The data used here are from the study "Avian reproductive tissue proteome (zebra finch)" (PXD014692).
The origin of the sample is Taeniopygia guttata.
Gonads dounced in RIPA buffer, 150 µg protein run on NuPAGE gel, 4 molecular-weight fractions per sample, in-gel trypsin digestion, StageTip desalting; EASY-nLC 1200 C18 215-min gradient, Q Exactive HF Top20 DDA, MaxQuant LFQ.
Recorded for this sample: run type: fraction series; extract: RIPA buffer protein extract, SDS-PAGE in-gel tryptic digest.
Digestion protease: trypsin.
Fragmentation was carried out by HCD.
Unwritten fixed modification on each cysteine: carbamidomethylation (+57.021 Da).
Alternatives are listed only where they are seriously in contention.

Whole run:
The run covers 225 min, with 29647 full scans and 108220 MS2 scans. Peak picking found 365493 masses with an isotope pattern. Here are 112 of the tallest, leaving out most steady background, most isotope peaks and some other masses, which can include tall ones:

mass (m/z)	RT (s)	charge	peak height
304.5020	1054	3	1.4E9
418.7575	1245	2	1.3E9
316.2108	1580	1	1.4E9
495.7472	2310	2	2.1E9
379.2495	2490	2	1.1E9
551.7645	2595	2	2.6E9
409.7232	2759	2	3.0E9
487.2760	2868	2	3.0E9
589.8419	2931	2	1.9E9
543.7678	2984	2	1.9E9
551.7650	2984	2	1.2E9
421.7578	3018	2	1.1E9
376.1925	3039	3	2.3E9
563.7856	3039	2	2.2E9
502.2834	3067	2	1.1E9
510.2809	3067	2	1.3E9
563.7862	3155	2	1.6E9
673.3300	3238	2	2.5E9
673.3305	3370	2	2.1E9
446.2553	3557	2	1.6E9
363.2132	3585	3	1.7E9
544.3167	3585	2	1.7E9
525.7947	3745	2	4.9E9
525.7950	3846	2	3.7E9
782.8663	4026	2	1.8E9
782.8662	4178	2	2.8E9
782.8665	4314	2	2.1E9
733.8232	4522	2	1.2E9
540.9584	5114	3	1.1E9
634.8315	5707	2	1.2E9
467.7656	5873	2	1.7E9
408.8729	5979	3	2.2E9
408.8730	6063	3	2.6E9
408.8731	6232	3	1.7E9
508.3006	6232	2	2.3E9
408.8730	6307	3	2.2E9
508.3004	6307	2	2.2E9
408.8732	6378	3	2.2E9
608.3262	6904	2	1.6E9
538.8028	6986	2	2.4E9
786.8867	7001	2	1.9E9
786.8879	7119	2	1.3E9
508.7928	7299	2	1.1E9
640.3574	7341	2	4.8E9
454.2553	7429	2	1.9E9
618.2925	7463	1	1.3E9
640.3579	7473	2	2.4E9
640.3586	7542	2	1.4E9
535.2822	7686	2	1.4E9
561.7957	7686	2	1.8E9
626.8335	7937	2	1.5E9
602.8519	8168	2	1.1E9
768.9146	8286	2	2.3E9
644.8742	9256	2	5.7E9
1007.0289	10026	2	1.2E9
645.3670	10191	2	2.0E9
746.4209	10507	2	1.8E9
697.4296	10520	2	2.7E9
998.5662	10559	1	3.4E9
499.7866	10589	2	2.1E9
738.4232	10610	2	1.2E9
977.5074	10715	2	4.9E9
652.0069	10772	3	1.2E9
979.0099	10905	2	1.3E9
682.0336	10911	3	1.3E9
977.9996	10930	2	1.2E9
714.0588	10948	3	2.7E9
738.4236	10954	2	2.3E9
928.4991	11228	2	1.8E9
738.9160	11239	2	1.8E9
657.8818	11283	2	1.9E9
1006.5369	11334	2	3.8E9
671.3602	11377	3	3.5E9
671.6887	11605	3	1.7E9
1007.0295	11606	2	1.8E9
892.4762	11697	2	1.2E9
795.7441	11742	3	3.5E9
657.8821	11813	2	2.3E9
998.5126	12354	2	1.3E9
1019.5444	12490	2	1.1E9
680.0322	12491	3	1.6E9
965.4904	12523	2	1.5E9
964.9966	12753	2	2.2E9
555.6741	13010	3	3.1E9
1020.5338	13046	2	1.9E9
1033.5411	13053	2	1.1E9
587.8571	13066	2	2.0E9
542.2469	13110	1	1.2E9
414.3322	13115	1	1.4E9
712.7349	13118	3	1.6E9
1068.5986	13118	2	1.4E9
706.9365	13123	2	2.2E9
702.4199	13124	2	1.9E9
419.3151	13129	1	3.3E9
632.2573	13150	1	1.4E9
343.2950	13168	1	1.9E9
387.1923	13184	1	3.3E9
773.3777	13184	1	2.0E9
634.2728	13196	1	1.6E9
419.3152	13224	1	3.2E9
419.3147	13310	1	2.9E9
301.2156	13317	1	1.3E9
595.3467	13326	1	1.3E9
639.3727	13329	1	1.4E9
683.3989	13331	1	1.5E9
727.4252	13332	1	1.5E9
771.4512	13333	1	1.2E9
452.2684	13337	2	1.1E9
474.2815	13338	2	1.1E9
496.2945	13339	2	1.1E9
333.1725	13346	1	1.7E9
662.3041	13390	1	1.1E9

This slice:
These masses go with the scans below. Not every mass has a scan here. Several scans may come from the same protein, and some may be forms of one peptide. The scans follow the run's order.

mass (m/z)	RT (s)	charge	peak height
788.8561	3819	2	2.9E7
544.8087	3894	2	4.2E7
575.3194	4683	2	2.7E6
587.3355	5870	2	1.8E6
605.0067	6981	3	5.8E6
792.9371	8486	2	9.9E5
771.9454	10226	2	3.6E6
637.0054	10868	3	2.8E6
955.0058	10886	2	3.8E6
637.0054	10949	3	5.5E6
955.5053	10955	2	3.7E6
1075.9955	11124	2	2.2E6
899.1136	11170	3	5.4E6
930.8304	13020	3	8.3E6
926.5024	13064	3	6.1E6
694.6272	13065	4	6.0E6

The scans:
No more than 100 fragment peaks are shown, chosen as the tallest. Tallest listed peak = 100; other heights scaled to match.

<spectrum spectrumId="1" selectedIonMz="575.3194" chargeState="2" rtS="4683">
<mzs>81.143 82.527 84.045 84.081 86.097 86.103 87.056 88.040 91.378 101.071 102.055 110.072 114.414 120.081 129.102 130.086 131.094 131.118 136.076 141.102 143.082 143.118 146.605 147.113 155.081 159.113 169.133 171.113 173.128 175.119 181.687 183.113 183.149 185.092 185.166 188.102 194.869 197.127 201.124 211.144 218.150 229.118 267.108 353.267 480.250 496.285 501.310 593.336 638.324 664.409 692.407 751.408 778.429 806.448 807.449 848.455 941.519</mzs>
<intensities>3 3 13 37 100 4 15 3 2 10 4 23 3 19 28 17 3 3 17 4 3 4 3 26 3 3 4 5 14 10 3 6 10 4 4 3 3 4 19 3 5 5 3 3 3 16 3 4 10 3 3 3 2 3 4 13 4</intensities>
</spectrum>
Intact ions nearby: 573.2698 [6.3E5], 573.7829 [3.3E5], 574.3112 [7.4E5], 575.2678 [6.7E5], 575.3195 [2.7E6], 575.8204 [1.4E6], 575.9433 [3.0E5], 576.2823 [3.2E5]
Marked peaks:
y1: 175.119
y4: 480.250
y6: 638.324
y7: 751.408
y8: 848.455
b2: 201.124
b2-H2O: 183.113
a2: 173.128
immonium L/I: 86.097
immonium Y: 136.076
Ranked matches:
1. SLTPLASAYAR - more likely than not
Protein: Bifunctional purine biosynthesis protein ATIC (ATIC, H0YXN8), if the peptide is right

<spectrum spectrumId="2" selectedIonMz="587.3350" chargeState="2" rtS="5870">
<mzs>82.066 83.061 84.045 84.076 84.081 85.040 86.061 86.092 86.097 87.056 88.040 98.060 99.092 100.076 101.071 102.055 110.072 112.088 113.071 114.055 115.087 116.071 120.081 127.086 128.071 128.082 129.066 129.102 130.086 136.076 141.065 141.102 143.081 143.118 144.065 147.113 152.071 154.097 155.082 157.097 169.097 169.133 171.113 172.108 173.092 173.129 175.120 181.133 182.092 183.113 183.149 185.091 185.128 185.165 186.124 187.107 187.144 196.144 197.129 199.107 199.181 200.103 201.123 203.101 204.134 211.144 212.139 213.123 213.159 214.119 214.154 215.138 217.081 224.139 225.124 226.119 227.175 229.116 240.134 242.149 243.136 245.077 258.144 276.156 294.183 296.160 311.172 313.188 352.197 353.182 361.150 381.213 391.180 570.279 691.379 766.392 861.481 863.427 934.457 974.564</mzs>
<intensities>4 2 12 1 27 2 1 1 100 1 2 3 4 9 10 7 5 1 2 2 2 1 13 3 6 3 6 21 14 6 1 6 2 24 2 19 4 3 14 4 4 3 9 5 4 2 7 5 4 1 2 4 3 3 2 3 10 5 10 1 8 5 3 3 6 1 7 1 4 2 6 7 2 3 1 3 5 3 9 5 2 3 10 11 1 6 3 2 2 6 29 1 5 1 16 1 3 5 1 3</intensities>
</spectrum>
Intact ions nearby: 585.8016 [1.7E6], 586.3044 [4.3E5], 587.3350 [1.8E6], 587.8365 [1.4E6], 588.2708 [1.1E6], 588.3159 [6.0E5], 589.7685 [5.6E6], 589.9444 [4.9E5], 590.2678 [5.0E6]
Marked peaks:
y1: 147.113
y2: 294.183
y3: 381.213
y7: 691.379
y9: 861.481
y10: 974.564
b2: 200.103
b3: 313.188
y1-H2O: 129.102
y1-NH3: 130.086
b2-H2O: 182.092
b3-NH3: 296.160
b4-H2O: 352.197
b4-NH3: 353.182
a1: 101.071
a2: 172.108
int(AAA): 214.119
int(PAA): 240.134
int(ALG): 242.149
int(PAAA): 311.172
immonium Q-NH3: 84.045
immonium K-NH3: 84.081
immonium L/I: 86.097
immonium F: 120.081
Ranked matches:
1. QALGIPAAASFK - almost certain
Protein: Bifunctional purine biosynthesis protein ATIC (ATIC, H0YXN8)

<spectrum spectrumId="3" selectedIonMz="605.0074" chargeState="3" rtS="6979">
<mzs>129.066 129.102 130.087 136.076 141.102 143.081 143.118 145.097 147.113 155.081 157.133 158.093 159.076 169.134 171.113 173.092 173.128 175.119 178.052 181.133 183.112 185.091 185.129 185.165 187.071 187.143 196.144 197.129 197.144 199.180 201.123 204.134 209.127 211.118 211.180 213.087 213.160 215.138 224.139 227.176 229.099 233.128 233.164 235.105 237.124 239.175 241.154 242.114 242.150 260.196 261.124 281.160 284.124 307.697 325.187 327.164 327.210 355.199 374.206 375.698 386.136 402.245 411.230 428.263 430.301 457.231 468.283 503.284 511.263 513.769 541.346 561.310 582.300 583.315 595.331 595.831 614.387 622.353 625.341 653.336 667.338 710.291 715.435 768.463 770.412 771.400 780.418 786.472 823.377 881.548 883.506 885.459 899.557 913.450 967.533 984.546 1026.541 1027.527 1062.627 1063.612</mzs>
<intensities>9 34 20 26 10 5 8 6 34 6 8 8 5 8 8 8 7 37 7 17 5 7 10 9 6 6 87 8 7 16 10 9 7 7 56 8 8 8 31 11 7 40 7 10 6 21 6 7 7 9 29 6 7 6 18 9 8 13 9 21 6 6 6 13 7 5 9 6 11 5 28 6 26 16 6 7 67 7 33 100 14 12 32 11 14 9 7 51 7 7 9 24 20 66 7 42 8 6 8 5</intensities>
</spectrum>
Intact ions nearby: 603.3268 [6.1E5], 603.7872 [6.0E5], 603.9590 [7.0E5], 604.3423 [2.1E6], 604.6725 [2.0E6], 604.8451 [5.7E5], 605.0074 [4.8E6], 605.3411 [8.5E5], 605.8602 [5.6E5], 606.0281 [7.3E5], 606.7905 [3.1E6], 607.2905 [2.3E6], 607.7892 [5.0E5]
Marked peaks:
y1: 147.113
y2: 260.196
y3^2+: 187.143
y4: 430.301
y6: 614.387
y6^2+: 307.697
y7: 715.435
y8: 786.472
y9: 899.557
y10: 1062.627
b5: 511.263
b6: 582.300
b7: 653.336
b8^2+: 375.698
b9: 913.450
b9^2+: 457.231
b10: 1026.541
b10^2+: 513.769
y1-H2O: 129.102
y1-NH3: 130.087
y8-H2O: 768.463
y9-H2O: 881.548
b2-NH3: 211.118
a7: 625.341
a9: 885.459
int(PSG): 242.114
int(PGE): 284.124
int(PSGL): 355.199
int(PYL): 374.206
int(PSGLL): 468.283
immonium Y: 136.076
Ranked matches:
1. ARPGEAAPYLATPSGLLK with an M+1 precursor - almost certain
Protein: MARVEL domain-containing protein (A0A674HTX3)

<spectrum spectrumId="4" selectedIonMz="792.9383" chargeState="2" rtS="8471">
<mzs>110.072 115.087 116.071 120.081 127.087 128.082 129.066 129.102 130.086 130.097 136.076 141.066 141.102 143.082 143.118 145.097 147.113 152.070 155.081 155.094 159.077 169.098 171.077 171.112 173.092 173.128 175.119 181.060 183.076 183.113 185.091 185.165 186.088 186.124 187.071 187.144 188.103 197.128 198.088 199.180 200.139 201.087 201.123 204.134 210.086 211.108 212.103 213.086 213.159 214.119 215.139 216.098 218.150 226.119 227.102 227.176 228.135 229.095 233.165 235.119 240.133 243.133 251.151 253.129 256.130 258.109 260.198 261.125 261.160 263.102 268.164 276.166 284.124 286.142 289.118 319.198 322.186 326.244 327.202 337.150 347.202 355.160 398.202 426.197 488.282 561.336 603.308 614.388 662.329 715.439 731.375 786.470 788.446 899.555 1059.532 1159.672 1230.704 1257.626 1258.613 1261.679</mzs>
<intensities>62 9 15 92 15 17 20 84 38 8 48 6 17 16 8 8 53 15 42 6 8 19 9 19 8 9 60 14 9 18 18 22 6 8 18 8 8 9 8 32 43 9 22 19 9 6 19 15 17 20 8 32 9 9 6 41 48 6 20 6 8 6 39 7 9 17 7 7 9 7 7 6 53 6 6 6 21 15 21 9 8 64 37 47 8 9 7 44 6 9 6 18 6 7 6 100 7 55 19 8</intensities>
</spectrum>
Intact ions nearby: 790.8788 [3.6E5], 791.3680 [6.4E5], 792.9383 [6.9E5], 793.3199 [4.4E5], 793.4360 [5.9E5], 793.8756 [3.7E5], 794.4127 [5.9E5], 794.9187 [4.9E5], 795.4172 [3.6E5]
Marked peaks:
y1: 147.113
y2: 260.198
y6: 614.388
y7: 715.439
y8: 786.470
y9: 899.555
y11: 1159.672
y12: 1230.704
b2: 155.081
b3: 284.124
b4: 355.160
b5: 426.197
y1-H2O: 129.102
y1-NH3: 130.086
b4-H2O: 337.150
a2: 127.087
a3: 256.130
a5: 398.202
int(AAP): 240.133
int(GEA): 258.109
immonium Y: 136.076
Ranked matches:
1. PGEAAPYLATPSGLLK - almost certain
Protein: MARVEL domain-containing protein (A0A674HTX3)

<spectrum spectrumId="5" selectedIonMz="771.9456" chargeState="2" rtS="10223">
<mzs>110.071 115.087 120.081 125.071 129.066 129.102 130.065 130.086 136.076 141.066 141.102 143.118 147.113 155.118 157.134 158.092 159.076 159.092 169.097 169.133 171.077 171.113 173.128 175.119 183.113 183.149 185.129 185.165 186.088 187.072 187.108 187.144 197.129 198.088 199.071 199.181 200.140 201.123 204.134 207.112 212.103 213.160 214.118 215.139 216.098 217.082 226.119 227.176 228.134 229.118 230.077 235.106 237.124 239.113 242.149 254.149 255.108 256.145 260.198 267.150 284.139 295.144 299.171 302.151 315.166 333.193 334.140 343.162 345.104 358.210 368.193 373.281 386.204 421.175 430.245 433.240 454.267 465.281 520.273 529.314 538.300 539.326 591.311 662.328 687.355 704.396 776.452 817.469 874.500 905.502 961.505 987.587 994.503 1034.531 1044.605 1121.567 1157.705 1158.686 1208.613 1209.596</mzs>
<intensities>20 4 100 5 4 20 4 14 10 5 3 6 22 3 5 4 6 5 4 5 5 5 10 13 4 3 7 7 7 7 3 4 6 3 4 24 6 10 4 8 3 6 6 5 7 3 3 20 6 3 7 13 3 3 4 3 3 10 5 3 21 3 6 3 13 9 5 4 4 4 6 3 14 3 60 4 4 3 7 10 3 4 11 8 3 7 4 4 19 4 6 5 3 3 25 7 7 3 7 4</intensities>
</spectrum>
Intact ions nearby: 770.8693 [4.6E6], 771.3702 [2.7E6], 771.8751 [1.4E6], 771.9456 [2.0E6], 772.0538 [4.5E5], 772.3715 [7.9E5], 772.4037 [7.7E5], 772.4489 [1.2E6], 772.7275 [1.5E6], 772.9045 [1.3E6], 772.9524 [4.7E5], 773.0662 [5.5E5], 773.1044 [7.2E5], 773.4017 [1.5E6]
Marked peaks:
y1: 147.113
y5: 433.240
y6: 520.273
y7: 591.311
y8: 704.396
y10: 874.500
y11: 987.587
y12: 1044.605
b2: 201.123
b3: 315.166
b4: 386.204
y1-H2O: 129.102
y1-NH3: 130.086
y2-H2O: 200.140
y4-H2O: 358.210
b2-H2O: 183.113
b4-H2O: 368.193
b6-H2O: 538.300
a2: 173.128
int(ASG-H2O): 198.088
int(ASG): 216.098
int(GLG): 228.134
int(ALG): 242.149
int(LNA): 299.171
Ranked matches:
1. SLNALGLGLIASGGTAK - almost certain
Protein: Bifunctional purine biosynthesis protein ATIC (ATIC, H0YXN8)
Another precursor seems to contribute: ADFSSEEFVVPWK, charge 2, m/z 770.88; its peaks: b2 187.072, y2 333.193, b3 334.140, b4 421.175, y3 430.245, y4 529.314

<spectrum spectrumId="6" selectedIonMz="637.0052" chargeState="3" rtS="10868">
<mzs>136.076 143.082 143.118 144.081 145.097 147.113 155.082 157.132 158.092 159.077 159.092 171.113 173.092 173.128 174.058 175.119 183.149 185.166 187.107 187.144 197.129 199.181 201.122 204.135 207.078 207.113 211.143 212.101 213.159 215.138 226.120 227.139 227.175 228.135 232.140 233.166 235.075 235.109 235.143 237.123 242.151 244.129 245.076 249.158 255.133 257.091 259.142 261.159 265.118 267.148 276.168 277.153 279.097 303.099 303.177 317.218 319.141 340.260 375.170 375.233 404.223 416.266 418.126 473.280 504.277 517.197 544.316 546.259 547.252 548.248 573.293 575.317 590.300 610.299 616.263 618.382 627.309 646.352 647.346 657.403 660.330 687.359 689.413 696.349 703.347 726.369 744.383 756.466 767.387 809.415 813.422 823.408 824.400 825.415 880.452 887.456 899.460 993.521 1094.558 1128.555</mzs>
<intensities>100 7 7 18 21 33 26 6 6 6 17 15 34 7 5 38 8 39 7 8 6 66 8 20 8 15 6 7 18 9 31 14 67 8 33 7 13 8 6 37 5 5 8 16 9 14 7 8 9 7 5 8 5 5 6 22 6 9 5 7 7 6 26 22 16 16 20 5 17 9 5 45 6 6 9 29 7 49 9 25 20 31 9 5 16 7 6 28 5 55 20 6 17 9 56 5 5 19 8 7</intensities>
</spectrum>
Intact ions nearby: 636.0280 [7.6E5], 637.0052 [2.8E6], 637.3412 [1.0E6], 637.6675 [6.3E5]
Marked peaks:
y1: 175.119
y2: 276.168
y3: 375.233
y4: 504.277
y5: 575.317
y6: 646.352
y7: 809.415
y8: 880.452
b2: 173.092
b3: 244.129
b9: 744.383
y1-NH3: 158.092
y2-NH3: 259.142
b2-H2O: 155.082
b3-H2O: 226.120
b8-H2O: 627.309
b9-H2O: 726.369
a2: 145.097
int(AVA): 242.151
immonium Y: 136.076
Ranked matches:
1. ATATAASAVATLAYAAEVTR - almost certain
Protein: MARVEL domain-containing protein (A0A674HTX3)

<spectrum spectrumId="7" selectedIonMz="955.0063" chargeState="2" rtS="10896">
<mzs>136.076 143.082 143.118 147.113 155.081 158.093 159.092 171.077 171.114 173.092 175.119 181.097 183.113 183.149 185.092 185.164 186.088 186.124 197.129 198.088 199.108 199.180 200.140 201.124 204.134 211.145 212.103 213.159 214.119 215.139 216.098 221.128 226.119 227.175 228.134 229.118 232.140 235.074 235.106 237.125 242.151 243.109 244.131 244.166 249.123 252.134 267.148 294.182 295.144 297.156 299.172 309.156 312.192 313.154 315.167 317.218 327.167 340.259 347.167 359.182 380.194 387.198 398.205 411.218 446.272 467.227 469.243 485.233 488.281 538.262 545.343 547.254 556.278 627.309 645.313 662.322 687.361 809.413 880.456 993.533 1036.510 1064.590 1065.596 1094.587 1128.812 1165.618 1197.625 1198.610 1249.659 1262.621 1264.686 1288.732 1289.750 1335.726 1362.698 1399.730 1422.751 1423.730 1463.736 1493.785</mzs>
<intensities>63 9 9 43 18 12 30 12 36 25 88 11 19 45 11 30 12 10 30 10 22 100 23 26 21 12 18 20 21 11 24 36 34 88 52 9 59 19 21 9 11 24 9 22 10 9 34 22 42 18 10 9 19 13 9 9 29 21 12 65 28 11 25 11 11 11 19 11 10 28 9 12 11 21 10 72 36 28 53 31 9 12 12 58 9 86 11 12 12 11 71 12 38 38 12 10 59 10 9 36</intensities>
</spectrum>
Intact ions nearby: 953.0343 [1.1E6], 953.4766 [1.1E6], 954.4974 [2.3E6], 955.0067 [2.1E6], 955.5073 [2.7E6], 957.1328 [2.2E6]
Same neutral mass as scan 6, in a different charge state and at about the same time. Shared peaks include that scan's b2, b3, y1, y7 and y8.
Marked peaks:
y1: 175.119
y7: 809.413
y8: 880.456
y9: 993.533
y10: 1094.587
y11: 1165.618
y12: 1264.686
y13: 1335.726
y14: 1422.751
y15: 1493.785
b2: 173.092
b3: 244.131
b8: 645.313
y1-NH3: 158.093
b2-H2O: 155.081
b3-H2O: 226.119
b4-H2O: 327.167
b5-H2O: 398.205
b6-H2O: 469.243
b7-H2O: 556.278
b8-H2O: 627.309
int(AVA): 242.151
int(ATAA): 315.167
immonium Y: 136.076
Ranked matches:
1. ATATAASAVATLAYAAEVTR - almost certain
Protein: MARVEL domain-containing protein (A0A674HTX3)

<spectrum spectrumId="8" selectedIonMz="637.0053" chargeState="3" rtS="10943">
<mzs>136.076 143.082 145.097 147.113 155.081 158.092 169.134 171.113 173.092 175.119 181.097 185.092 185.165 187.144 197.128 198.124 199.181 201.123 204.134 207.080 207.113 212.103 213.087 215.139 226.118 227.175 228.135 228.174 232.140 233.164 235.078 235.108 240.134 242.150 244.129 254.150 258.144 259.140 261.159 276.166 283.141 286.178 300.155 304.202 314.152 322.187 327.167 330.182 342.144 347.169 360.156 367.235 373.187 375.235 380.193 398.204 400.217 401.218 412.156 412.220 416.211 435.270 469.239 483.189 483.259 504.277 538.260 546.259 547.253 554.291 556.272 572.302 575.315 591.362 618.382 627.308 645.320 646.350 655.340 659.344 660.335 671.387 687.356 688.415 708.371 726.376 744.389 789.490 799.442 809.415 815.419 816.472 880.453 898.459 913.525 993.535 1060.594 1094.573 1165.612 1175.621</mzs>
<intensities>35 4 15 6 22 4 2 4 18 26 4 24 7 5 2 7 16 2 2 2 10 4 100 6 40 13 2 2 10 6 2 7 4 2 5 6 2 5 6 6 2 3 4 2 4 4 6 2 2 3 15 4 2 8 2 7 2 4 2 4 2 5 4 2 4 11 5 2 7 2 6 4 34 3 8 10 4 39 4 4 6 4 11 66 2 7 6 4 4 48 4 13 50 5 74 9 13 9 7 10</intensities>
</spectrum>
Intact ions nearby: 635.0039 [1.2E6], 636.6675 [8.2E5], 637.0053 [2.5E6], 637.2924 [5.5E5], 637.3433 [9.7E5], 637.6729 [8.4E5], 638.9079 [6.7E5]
Same precursor as scan 6. The peaks in common include scan 6's y1, y2, y3, y4, y5, y6, y7 and y8.
Marked peaks:
y1: 175.119
y2: 276.166
y3: 375.235
y4: 504.277
y5: 575.315
y6: 646.350
y7: 809.415
y8: 880.453
y9: 993.535
y10: 1094.573
y11: 1165.612
b2: 173.092
b3: 244.129
b5: 416.211
b8: 645.320
b9: 744.389
b10: 815.419
y1-NH3: 158.092
y2-NH3: 259.140
b2-H2O: 155.081
b3-H2O: 226.118
b4-H2O: 327.167
b5-H2O: 398.204
b6-H2O: 469.239
b7-H2O: 556.272
b8-H2O: 627.308
b9-H2O: 726.376
b11-H2O: 898.459
a2: 145.097
int(AA): 143.082
int(AV): 171.113
int(TL-CO): 187.144
int(TL-H2O): 197.128
int(VT): 201.123
int(AY-CO): 207.113
int(TL): 215.139
int(AY): 235.108
int(SAV-H2O): 240.134
int(AVA): 242.150
int(SAV): 258.144
int(ATL): 286.178
int(AEV): 300.155
immonium Y: 136.076
Ranked matches:
1. ATATAASAVATLAYAAEVTR - almost certain
Protein: MARVEL domain-containing protein (A0A674HTX3)

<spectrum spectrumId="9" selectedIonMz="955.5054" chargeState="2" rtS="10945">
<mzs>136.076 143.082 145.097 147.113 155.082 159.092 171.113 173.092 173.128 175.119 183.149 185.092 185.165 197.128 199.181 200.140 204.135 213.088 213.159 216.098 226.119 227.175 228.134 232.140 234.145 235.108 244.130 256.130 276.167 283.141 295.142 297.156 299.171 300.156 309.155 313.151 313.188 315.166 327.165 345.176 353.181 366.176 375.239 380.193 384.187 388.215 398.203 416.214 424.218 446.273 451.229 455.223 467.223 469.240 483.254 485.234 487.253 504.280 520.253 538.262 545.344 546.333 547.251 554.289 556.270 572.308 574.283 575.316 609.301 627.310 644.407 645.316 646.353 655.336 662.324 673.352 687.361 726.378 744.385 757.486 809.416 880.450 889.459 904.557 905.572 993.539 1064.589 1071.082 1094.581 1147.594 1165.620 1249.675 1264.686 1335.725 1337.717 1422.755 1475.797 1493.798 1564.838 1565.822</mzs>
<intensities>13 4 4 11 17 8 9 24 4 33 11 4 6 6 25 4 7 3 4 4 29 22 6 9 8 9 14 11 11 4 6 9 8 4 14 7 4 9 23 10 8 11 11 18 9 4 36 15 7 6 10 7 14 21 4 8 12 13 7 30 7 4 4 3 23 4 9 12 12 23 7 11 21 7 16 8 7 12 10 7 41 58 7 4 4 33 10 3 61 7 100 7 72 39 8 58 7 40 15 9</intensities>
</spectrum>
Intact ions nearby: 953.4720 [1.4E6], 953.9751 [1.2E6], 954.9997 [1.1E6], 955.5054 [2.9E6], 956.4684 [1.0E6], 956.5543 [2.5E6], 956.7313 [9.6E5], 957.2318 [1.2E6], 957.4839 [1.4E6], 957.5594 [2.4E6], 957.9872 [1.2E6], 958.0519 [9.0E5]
Marked peaks:
y1: 175.119
y2: 276.167
y3: 375.239
y4: 504.280
y5: 575.316
y6: 646.353
y7: 809.416
y8: 880.450
y9: 993.539
y10: 1094.581
y11: 1165.620
y12: 1264.686
y13: 1335.725
y14: 1422.755
y15: 1493.798
y16: 1564.838
b2: 173.092
b3: 244.130
b4: 345.176
b5: 416.214
b6: 487.253
b7: 574.283
b8: 645.316
b9: 744.385
y15-H2O: 1475.797
b2-H2O: 155.082
b3-H2O: 226.119
b4-H2O: 327.165
b5-H2O: 398.203
b6-H2O: 469.240
b7-H2O: 556.270
b8-H2O: 627.310
b9-H2O: 726.378
a2: 145.097
int(AA): 143.082
int(AV): 171.113
int(AY): 235.108
int(AEV): 300.156
int(ATAA): 315.166
immonium Y: 136.076
Ranked matches:
1. ATATAASAVATLAYAAEVTR with an M+1 precursor - almost certain
Protein: MARVEL domain-containing protein (A0A674HTX3)

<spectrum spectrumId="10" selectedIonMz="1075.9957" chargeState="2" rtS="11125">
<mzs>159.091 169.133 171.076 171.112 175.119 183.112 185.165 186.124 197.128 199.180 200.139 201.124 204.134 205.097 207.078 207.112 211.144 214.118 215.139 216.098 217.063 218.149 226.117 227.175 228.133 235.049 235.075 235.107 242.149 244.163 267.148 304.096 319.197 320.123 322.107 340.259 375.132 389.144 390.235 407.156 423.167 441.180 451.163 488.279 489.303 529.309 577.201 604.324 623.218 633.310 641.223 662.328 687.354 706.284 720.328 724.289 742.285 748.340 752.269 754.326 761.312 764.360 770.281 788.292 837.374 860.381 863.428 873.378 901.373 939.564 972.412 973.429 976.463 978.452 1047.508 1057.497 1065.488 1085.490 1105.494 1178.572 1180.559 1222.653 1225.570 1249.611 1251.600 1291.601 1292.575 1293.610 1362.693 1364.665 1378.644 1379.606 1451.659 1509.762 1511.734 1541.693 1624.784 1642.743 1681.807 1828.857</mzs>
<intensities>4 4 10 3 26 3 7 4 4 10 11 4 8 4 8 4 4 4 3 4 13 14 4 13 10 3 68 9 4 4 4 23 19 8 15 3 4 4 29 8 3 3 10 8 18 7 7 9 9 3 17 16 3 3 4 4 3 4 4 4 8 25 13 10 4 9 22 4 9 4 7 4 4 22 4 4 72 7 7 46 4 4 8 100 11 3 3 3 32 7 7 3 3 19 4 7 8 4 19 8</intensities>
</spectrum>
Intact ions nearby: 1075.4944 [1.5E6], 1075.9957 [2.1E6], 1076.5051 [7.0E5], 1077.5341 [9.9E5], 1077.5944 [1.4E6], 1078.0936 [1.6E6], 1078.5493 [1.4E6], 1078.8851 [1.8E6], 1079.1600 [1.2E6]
Marked peaks:
y2: 218.149
y3: 319.197
y4: 390.235
y5: 489.303
y6: 604.324
y7: 764.360
y8: 863.428
y9: 978.452
y10: 1065.488
y11: 1178.572
y12: 1249.611
y13: 1362.693
y14: 1509.762
y15: 1624.784
y16: 1681.807
b2: 235.075
b3: 322.107
b6: 641.223
b7: 788.292
b8: 901.373
b9: 972.412
b10: 1085.490
y2-H2O: 200.139
y2-NH3: 201.124
b2-CH4SO: 171.076
b2-H2O: 217.063
b3-H2O: 304.096
b4-H2O: 451.163
b6-H2O: 623.218
b7-CH4SO: 724.289
b7-H2O: 770.281
b8-CH4SO: 837.374
a2: 207.078
a8: 873.378
a10: 1057.497
int(VA): 171.112
int(FG): 205.097
int(SF-CO): 207.112
int(SF): 235.107
int(FGD): 320.123
int(DVC): 375.132
int(SFGD): 407.156
Ranked matches:
1. M(ox)SSFGDFIALSDVCDVATAK with an M+1 precursor - almost certain
Protein: Bifunctional purine biosynthesis protein ATIC (ATIC, H0YXN8)

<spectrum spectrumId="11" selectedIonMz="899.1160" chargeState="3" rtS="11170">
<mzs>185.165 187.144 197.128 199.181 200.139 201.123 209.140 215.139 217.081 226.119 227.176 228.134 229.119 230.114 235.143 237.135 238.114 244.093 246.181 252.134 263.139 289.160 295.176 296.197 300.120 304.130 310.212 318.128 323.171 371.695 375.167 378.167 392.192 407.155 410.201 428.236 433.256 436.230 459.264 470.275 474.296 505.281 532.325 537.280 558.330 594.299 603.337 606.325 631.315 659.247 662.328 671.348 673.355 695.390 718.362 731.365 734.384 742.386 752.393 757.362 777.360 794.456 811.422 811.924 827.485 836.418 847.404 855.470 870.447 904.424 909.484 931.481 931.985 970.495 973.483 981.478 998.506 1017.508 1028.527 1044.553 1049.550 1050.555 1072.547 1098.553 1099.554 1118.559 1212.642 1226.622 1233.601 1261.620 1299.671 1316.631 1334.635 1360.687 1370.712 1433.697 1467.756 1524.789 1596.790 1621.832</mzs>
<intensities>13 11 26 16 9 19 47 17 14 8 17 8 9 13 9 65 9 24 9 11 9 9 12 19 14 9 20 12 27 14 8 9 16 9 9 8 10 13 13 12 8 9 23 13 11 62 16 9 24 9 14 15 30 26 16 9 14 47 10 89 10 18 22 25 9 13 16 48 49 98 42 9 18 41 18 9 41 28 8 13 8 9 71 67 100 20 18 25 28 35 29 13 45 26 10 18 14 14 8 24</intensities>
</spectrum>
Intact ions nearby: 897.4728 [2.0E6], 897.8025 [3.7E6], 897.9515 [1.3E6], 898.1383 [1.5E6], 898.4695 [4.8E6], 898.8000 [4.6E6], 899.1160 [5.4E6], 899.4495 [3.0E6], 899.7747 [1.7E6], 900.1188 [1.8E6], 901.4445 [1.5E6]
Marked peaks:
y2: 246.181
y4: 474.296
y5: 603.337
y6: 718.362
y7: 847.404
y8: 904.424
y9: 1017.508
y10: 1118.559
y11: 1233.601
y12: 1334.635
y13: 1433.697
b4: 470.275
b6: 671.348
b7: 742.386
b7^2+: 371.695
b8: 855.470
b8^2+: 428.236
b9: 970.495
b10: 1098.553
b11: 1261.620
b11^2+: 631.315
b12: 1360.687
b13^2+: 731.365
y12-H2O: 1316.631
int(TDT-H2O): 300.120
int(TDT): 318.128
int(DQY): 407.155
b10 M+1: 1099.554
Ranked matches:
1. RAEISNAIDQYVTDTIGEDEDLVK with an M+1 precursor - almost certain
Protein: Bifunctional purine biosynthesis protein ATIC (ATIC, H0YXN8)

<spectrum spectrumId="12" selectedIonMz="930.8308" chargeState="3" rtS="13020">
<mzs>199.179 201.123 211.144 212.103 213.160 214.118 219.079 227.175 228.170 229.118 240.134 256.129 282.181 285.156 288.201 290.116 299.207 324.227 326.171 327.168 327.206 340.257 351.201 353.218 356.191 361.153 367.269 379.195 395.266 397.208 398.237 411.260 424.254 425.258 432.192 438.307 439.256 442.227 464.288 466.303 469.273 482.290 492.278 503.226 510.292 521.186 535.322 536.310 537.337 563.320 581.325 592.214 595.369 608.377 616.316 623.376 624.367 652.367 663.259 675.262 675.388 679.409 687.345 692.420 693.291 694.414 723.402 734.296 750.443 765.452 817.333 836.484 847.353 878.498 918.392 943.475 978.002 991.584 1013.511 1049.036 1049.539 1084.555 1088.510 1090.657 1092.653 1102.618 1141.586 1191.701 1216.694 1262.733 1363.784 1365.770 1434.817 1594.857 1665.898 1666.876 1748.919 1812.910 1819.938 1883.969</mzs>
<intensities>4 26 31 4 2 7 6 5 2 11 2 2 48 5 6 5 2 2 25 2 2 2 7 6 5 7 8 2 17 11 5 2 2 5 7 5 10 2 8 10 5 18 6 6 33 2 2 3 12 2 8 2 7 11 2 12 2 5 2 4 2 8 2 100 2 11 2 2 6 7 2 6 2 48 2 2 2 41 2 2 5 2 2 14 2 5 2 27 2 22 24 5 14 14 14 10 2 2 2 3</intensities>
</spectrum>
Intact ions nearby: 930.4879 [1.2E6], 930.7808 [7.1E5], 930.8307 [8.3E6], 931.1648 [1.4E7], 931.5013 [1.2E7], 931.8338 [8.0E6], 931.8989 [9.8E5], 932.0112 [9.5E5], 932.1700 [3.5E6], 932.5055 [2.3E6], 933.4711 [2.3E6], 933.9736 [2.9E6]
Marked peaks:
y2: 288.201
y3: 425.258
y4: 482.290
y5: 595.369
y6: 692.420
y7: 878.498
y8: 991.584
y9: 1090.657
y10: 1191.701
y11: 1262.733
y12: 1363.784
y13: 1434.817
y14: 1594.857
y15: 1665.898
y16: 1812.910
y17: 1883.969
y18^2+: 978.002
y19^2+: 1013.511
y20^2+: 1049.036
y21^2+: 1084.555
b2: 229.118
b3: 326.171
b4: 439.256
b5: 510.292
b6: 623.376
b7: 694.414
b8: 765.452
b9: 836.484
y6-NH3: 675.388
y16-CH4SO: 1748.919
b5-H2O: 492.278
a2: 201.123
a4: 411.260
int(LP): 211.144
int(VL): 213.160
int(AAA): 214.118
int(AM(ox)): 219.079
int(PLA): 282.181
int(AAAA): 285.156
int(AAM(ox)): 290.116
int(LPL): 324.227
int(AAAM(ox)): 361.153
int(LPLA): 395.266
int(PLALA): 466.303
int(PLALAA): 537.337
y20^2+ M+1: 1049.539
Ranked matches:
1. DLPLALAAAAAM(ox)ACATATVLWPLGHLR - almost certain
Protein: MARVEL domain-containing protein (A0A674HTX3)

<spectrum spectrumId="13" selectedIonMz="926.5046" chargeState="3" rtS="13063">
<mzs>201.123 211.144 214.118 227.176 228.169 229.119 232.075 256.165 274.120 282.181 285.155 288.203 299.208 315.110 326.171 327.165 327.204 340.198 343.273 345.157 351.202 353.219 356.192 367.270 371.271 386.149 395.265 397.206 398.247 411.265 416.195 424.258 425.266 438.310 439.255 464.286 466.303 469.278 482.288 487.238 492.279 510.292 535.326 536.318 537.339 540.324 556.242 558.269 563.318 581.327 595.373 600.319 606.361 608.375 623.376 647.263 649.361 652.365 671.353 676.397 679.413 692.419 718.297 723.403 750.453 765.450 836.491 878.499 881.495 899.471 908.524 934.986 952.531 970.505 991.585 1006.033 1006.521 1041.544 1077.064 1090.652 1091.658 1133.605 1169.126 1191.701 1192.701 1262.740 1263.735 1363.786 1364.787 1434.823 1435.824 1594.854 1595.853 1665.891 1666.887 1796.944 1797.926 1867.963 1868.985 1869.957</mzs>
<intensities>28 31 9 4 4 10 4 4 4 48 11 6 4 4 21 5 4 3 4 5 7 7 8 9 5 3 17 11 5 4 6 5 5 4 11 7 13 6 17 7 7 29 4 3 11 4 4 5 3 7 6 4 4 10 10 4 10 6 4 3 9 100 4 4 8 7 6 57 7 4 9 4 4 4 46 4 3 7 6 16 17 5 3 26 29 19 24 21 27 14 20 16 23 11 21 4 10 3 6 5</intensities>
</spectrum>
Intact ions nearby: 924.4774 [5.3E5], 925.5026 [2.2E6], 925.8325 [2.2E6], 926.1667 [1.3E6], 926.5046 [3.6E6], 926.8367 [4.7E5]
Marked peaks:
y2: 288.203
y3: 425.266
y4: 482.288
y5: 595.373
y6: 692.419
y7: 878.499
y8: 991.585
y9: 1090.652
y10: 1191.701
y11: 1262.740
y12: 1363.786
y13: 1434.823
y14: 1594.854
y15: 1665.891
y16: 1796.944
y17: 1867.963
b2: 229.119
b3: 326.171
b4: 439.255
b5: 510.292
b6: 623.376
b8: 765.450
b9: 836.491
b5-H2O: 492.279
b7-H2O: 676.397
a2: 201.123
int(LP): 211.144
int(AAA): 214.118
int(AC): 232.075
int(ALA): 256.165
int(AAM): 274.120
int(PLA): 282.181
int(AAAA): 285.155
int(ALAA): 327.204
int(AAAM): 345.157
int(LPLA): 395.265
int(PLALA): 466.303
int(PLALAA): 537.339
y9 M+1: 1091.658
y10 M+1: 1192.701
y11 M+1: 1263.735
y12 M+1: 1364.787
y13 M+1: 1435.824
y14 M+1: 1595.853
y15 M+1: 1666.887
Ranked matches:
1. DLPLALAAAAAMACATATVLWPLGHLR with an M+3 precursor - almost certain
Protein: MARVEL domain-containing protein (A0A674HTX3)

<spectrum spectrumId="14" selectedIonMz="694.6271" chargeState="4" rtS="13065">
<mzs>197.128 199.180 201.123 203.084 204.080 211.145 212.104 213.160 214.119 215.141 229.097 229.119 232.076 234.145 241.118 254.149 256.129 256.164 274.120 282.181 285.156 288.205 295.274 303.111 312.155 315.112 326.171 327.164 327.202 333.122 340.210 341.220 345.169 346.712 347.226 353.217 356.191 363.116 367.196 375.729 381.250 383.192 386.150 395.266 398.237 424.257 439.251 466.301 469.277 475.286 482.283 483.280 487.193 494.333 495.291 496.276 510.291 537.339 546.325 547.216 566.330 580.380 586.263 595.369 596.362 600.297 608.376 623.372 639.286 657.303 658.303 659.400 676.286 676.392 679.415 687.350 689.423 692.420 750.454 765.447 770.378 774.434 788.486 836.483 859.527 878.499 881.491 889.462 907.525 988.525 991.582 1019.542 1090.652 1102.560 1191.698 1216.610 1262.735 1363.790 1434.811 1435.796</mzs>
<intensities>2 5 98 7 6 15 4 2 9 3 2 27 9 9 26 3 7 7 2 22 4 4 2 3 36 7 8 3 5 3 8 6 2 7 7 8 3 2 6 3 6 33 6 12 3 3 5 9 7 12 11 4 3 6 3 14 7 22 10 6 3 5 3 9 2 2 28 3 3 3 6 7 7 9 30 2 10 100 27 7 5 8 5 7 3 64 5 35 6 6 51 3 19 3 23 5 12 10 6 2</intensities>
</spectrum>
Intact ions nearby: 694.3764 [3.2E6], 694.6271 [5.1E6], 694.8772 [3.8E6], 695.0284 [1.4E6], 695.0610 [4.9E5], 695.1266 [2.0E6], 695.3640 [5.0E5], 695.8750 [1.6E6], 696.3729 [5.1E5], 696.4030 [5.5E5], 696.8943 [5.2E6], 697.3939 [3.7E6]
Marked peaks:
y2: 288.205
y4: 482.283
y5: 595.369
y6: 692.420
y6^2+: 346.712
y7: 878.499
y8: 991.582
y9: 1090.652
y10: 1191.698
y10^2+: 596.362
y11: 1262.735
y12: 1363.790
y13: 1434.811
b2: 229.119
b3: 326.171
b4: 439.251
b5: 510.291
b6: 623.372
b8: 765.447
b9: 836.483
b10: 907.525
b7-H2O: 676.392
a2: 201.123
int(AM): 203.084
int(AC-CO): 204.080
int(LP): 211.145
int(VL): 213.160
int(AAA): 214.119
int(AC): 232.076
int(ALA): 256.164
int(AAM): 274.120
int(PLA): 282.181
int(AAAA): 285.156
int(ACA): 303.111
int(CAT-H2O): 315.112
int(ALAA): 327.202
int(CAT): 333.122
int(MAC): 363.116
int(LPLA): 395.266
int(PLALA): 466.301
int(PLALAA): 537.339
Ranked matches:
1. DLPLALAAAAAMACATATVLWPLGHLR with an M+1 precursor - almost certain
Protein: MARVEL domain-containing protein (A0A674HTX3)

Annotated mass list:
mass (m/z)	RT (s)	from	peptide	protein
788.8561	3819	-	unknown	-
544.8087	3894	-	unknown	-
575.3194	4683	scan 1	SLTPLASAYAR (uncertain)	ATIC, if the peptide is right
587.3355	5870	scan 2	QALGIPAAASFK	ATIC
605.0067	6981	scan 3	ARPGEAAPYLATPSGLLK with an M+1 precursor	MARVEL domain-containing protein (A0A674HTX3)
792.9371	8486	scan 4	PGEAAPYLATPSGLLK	MARVEL domain-containing protein (A0A674HTX3)
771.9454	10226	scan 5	SLNALGLGLIASGGTAK	ATIC
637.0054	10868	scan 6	ATATAASAVATLAYAAEVTR	MARVEL domain-containing protein (A0A674HTX3)
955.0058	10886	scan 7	ATATAASAVATLAYAAEVTR	MARVEL domain-containing protein (A0A674HTX3)
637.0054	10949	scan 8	ATATAASAVATLAYAAEVTR	MARVEL domain-containing protein (A0A674HTX3)
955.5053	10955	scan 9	ATATAASAVATLAYAAEVTR with an M+1 precursor	MARVEL domain-containing protein (A0A674HTX3)
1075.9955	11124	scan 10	M(ox)SSFGDFIALSDVCDVATAK with an M+1 precursor	ATIC
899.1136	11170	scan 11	RAEISNAIDQYVTDTIGEDEDLVK with an M+1 precursor	ATIC
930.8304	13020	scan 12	DLPLALAAAAAM(ox)ACATATVLWPLGHLR	MARVEL domain-containing protein (A0A674HTX3)
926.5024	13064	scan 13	DLPLALAAAAAMACATATVLWPLGHLR with an M+3 precursor	MARVEL domain-containing protein (A0A674HTX3)
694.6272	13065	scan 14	DLPLALAAAAAMACATATVLWPLGHLR with an M+1 precursor	MARVEL domain-containing protein (A0A674HTX3)

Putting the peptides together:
- Scans 2, 5, 10 and 11: 4 peptides of Bifunctional purine biosynthesis protein ATIC (ATIC, H0YXN8). These scans cover residues 24-40, 256-267, 313-332 and 485-508 of its 593 residues. Scan 1 may belong here too.
- Scans 3, 4, 6, 7, 8, 9, 12, 13 and 14: 4 peptides of MARVEL domain-containing protein (A0A674HTX3). These scans cover residues 326-352, 366-385 and 388-405 of its 547 residues.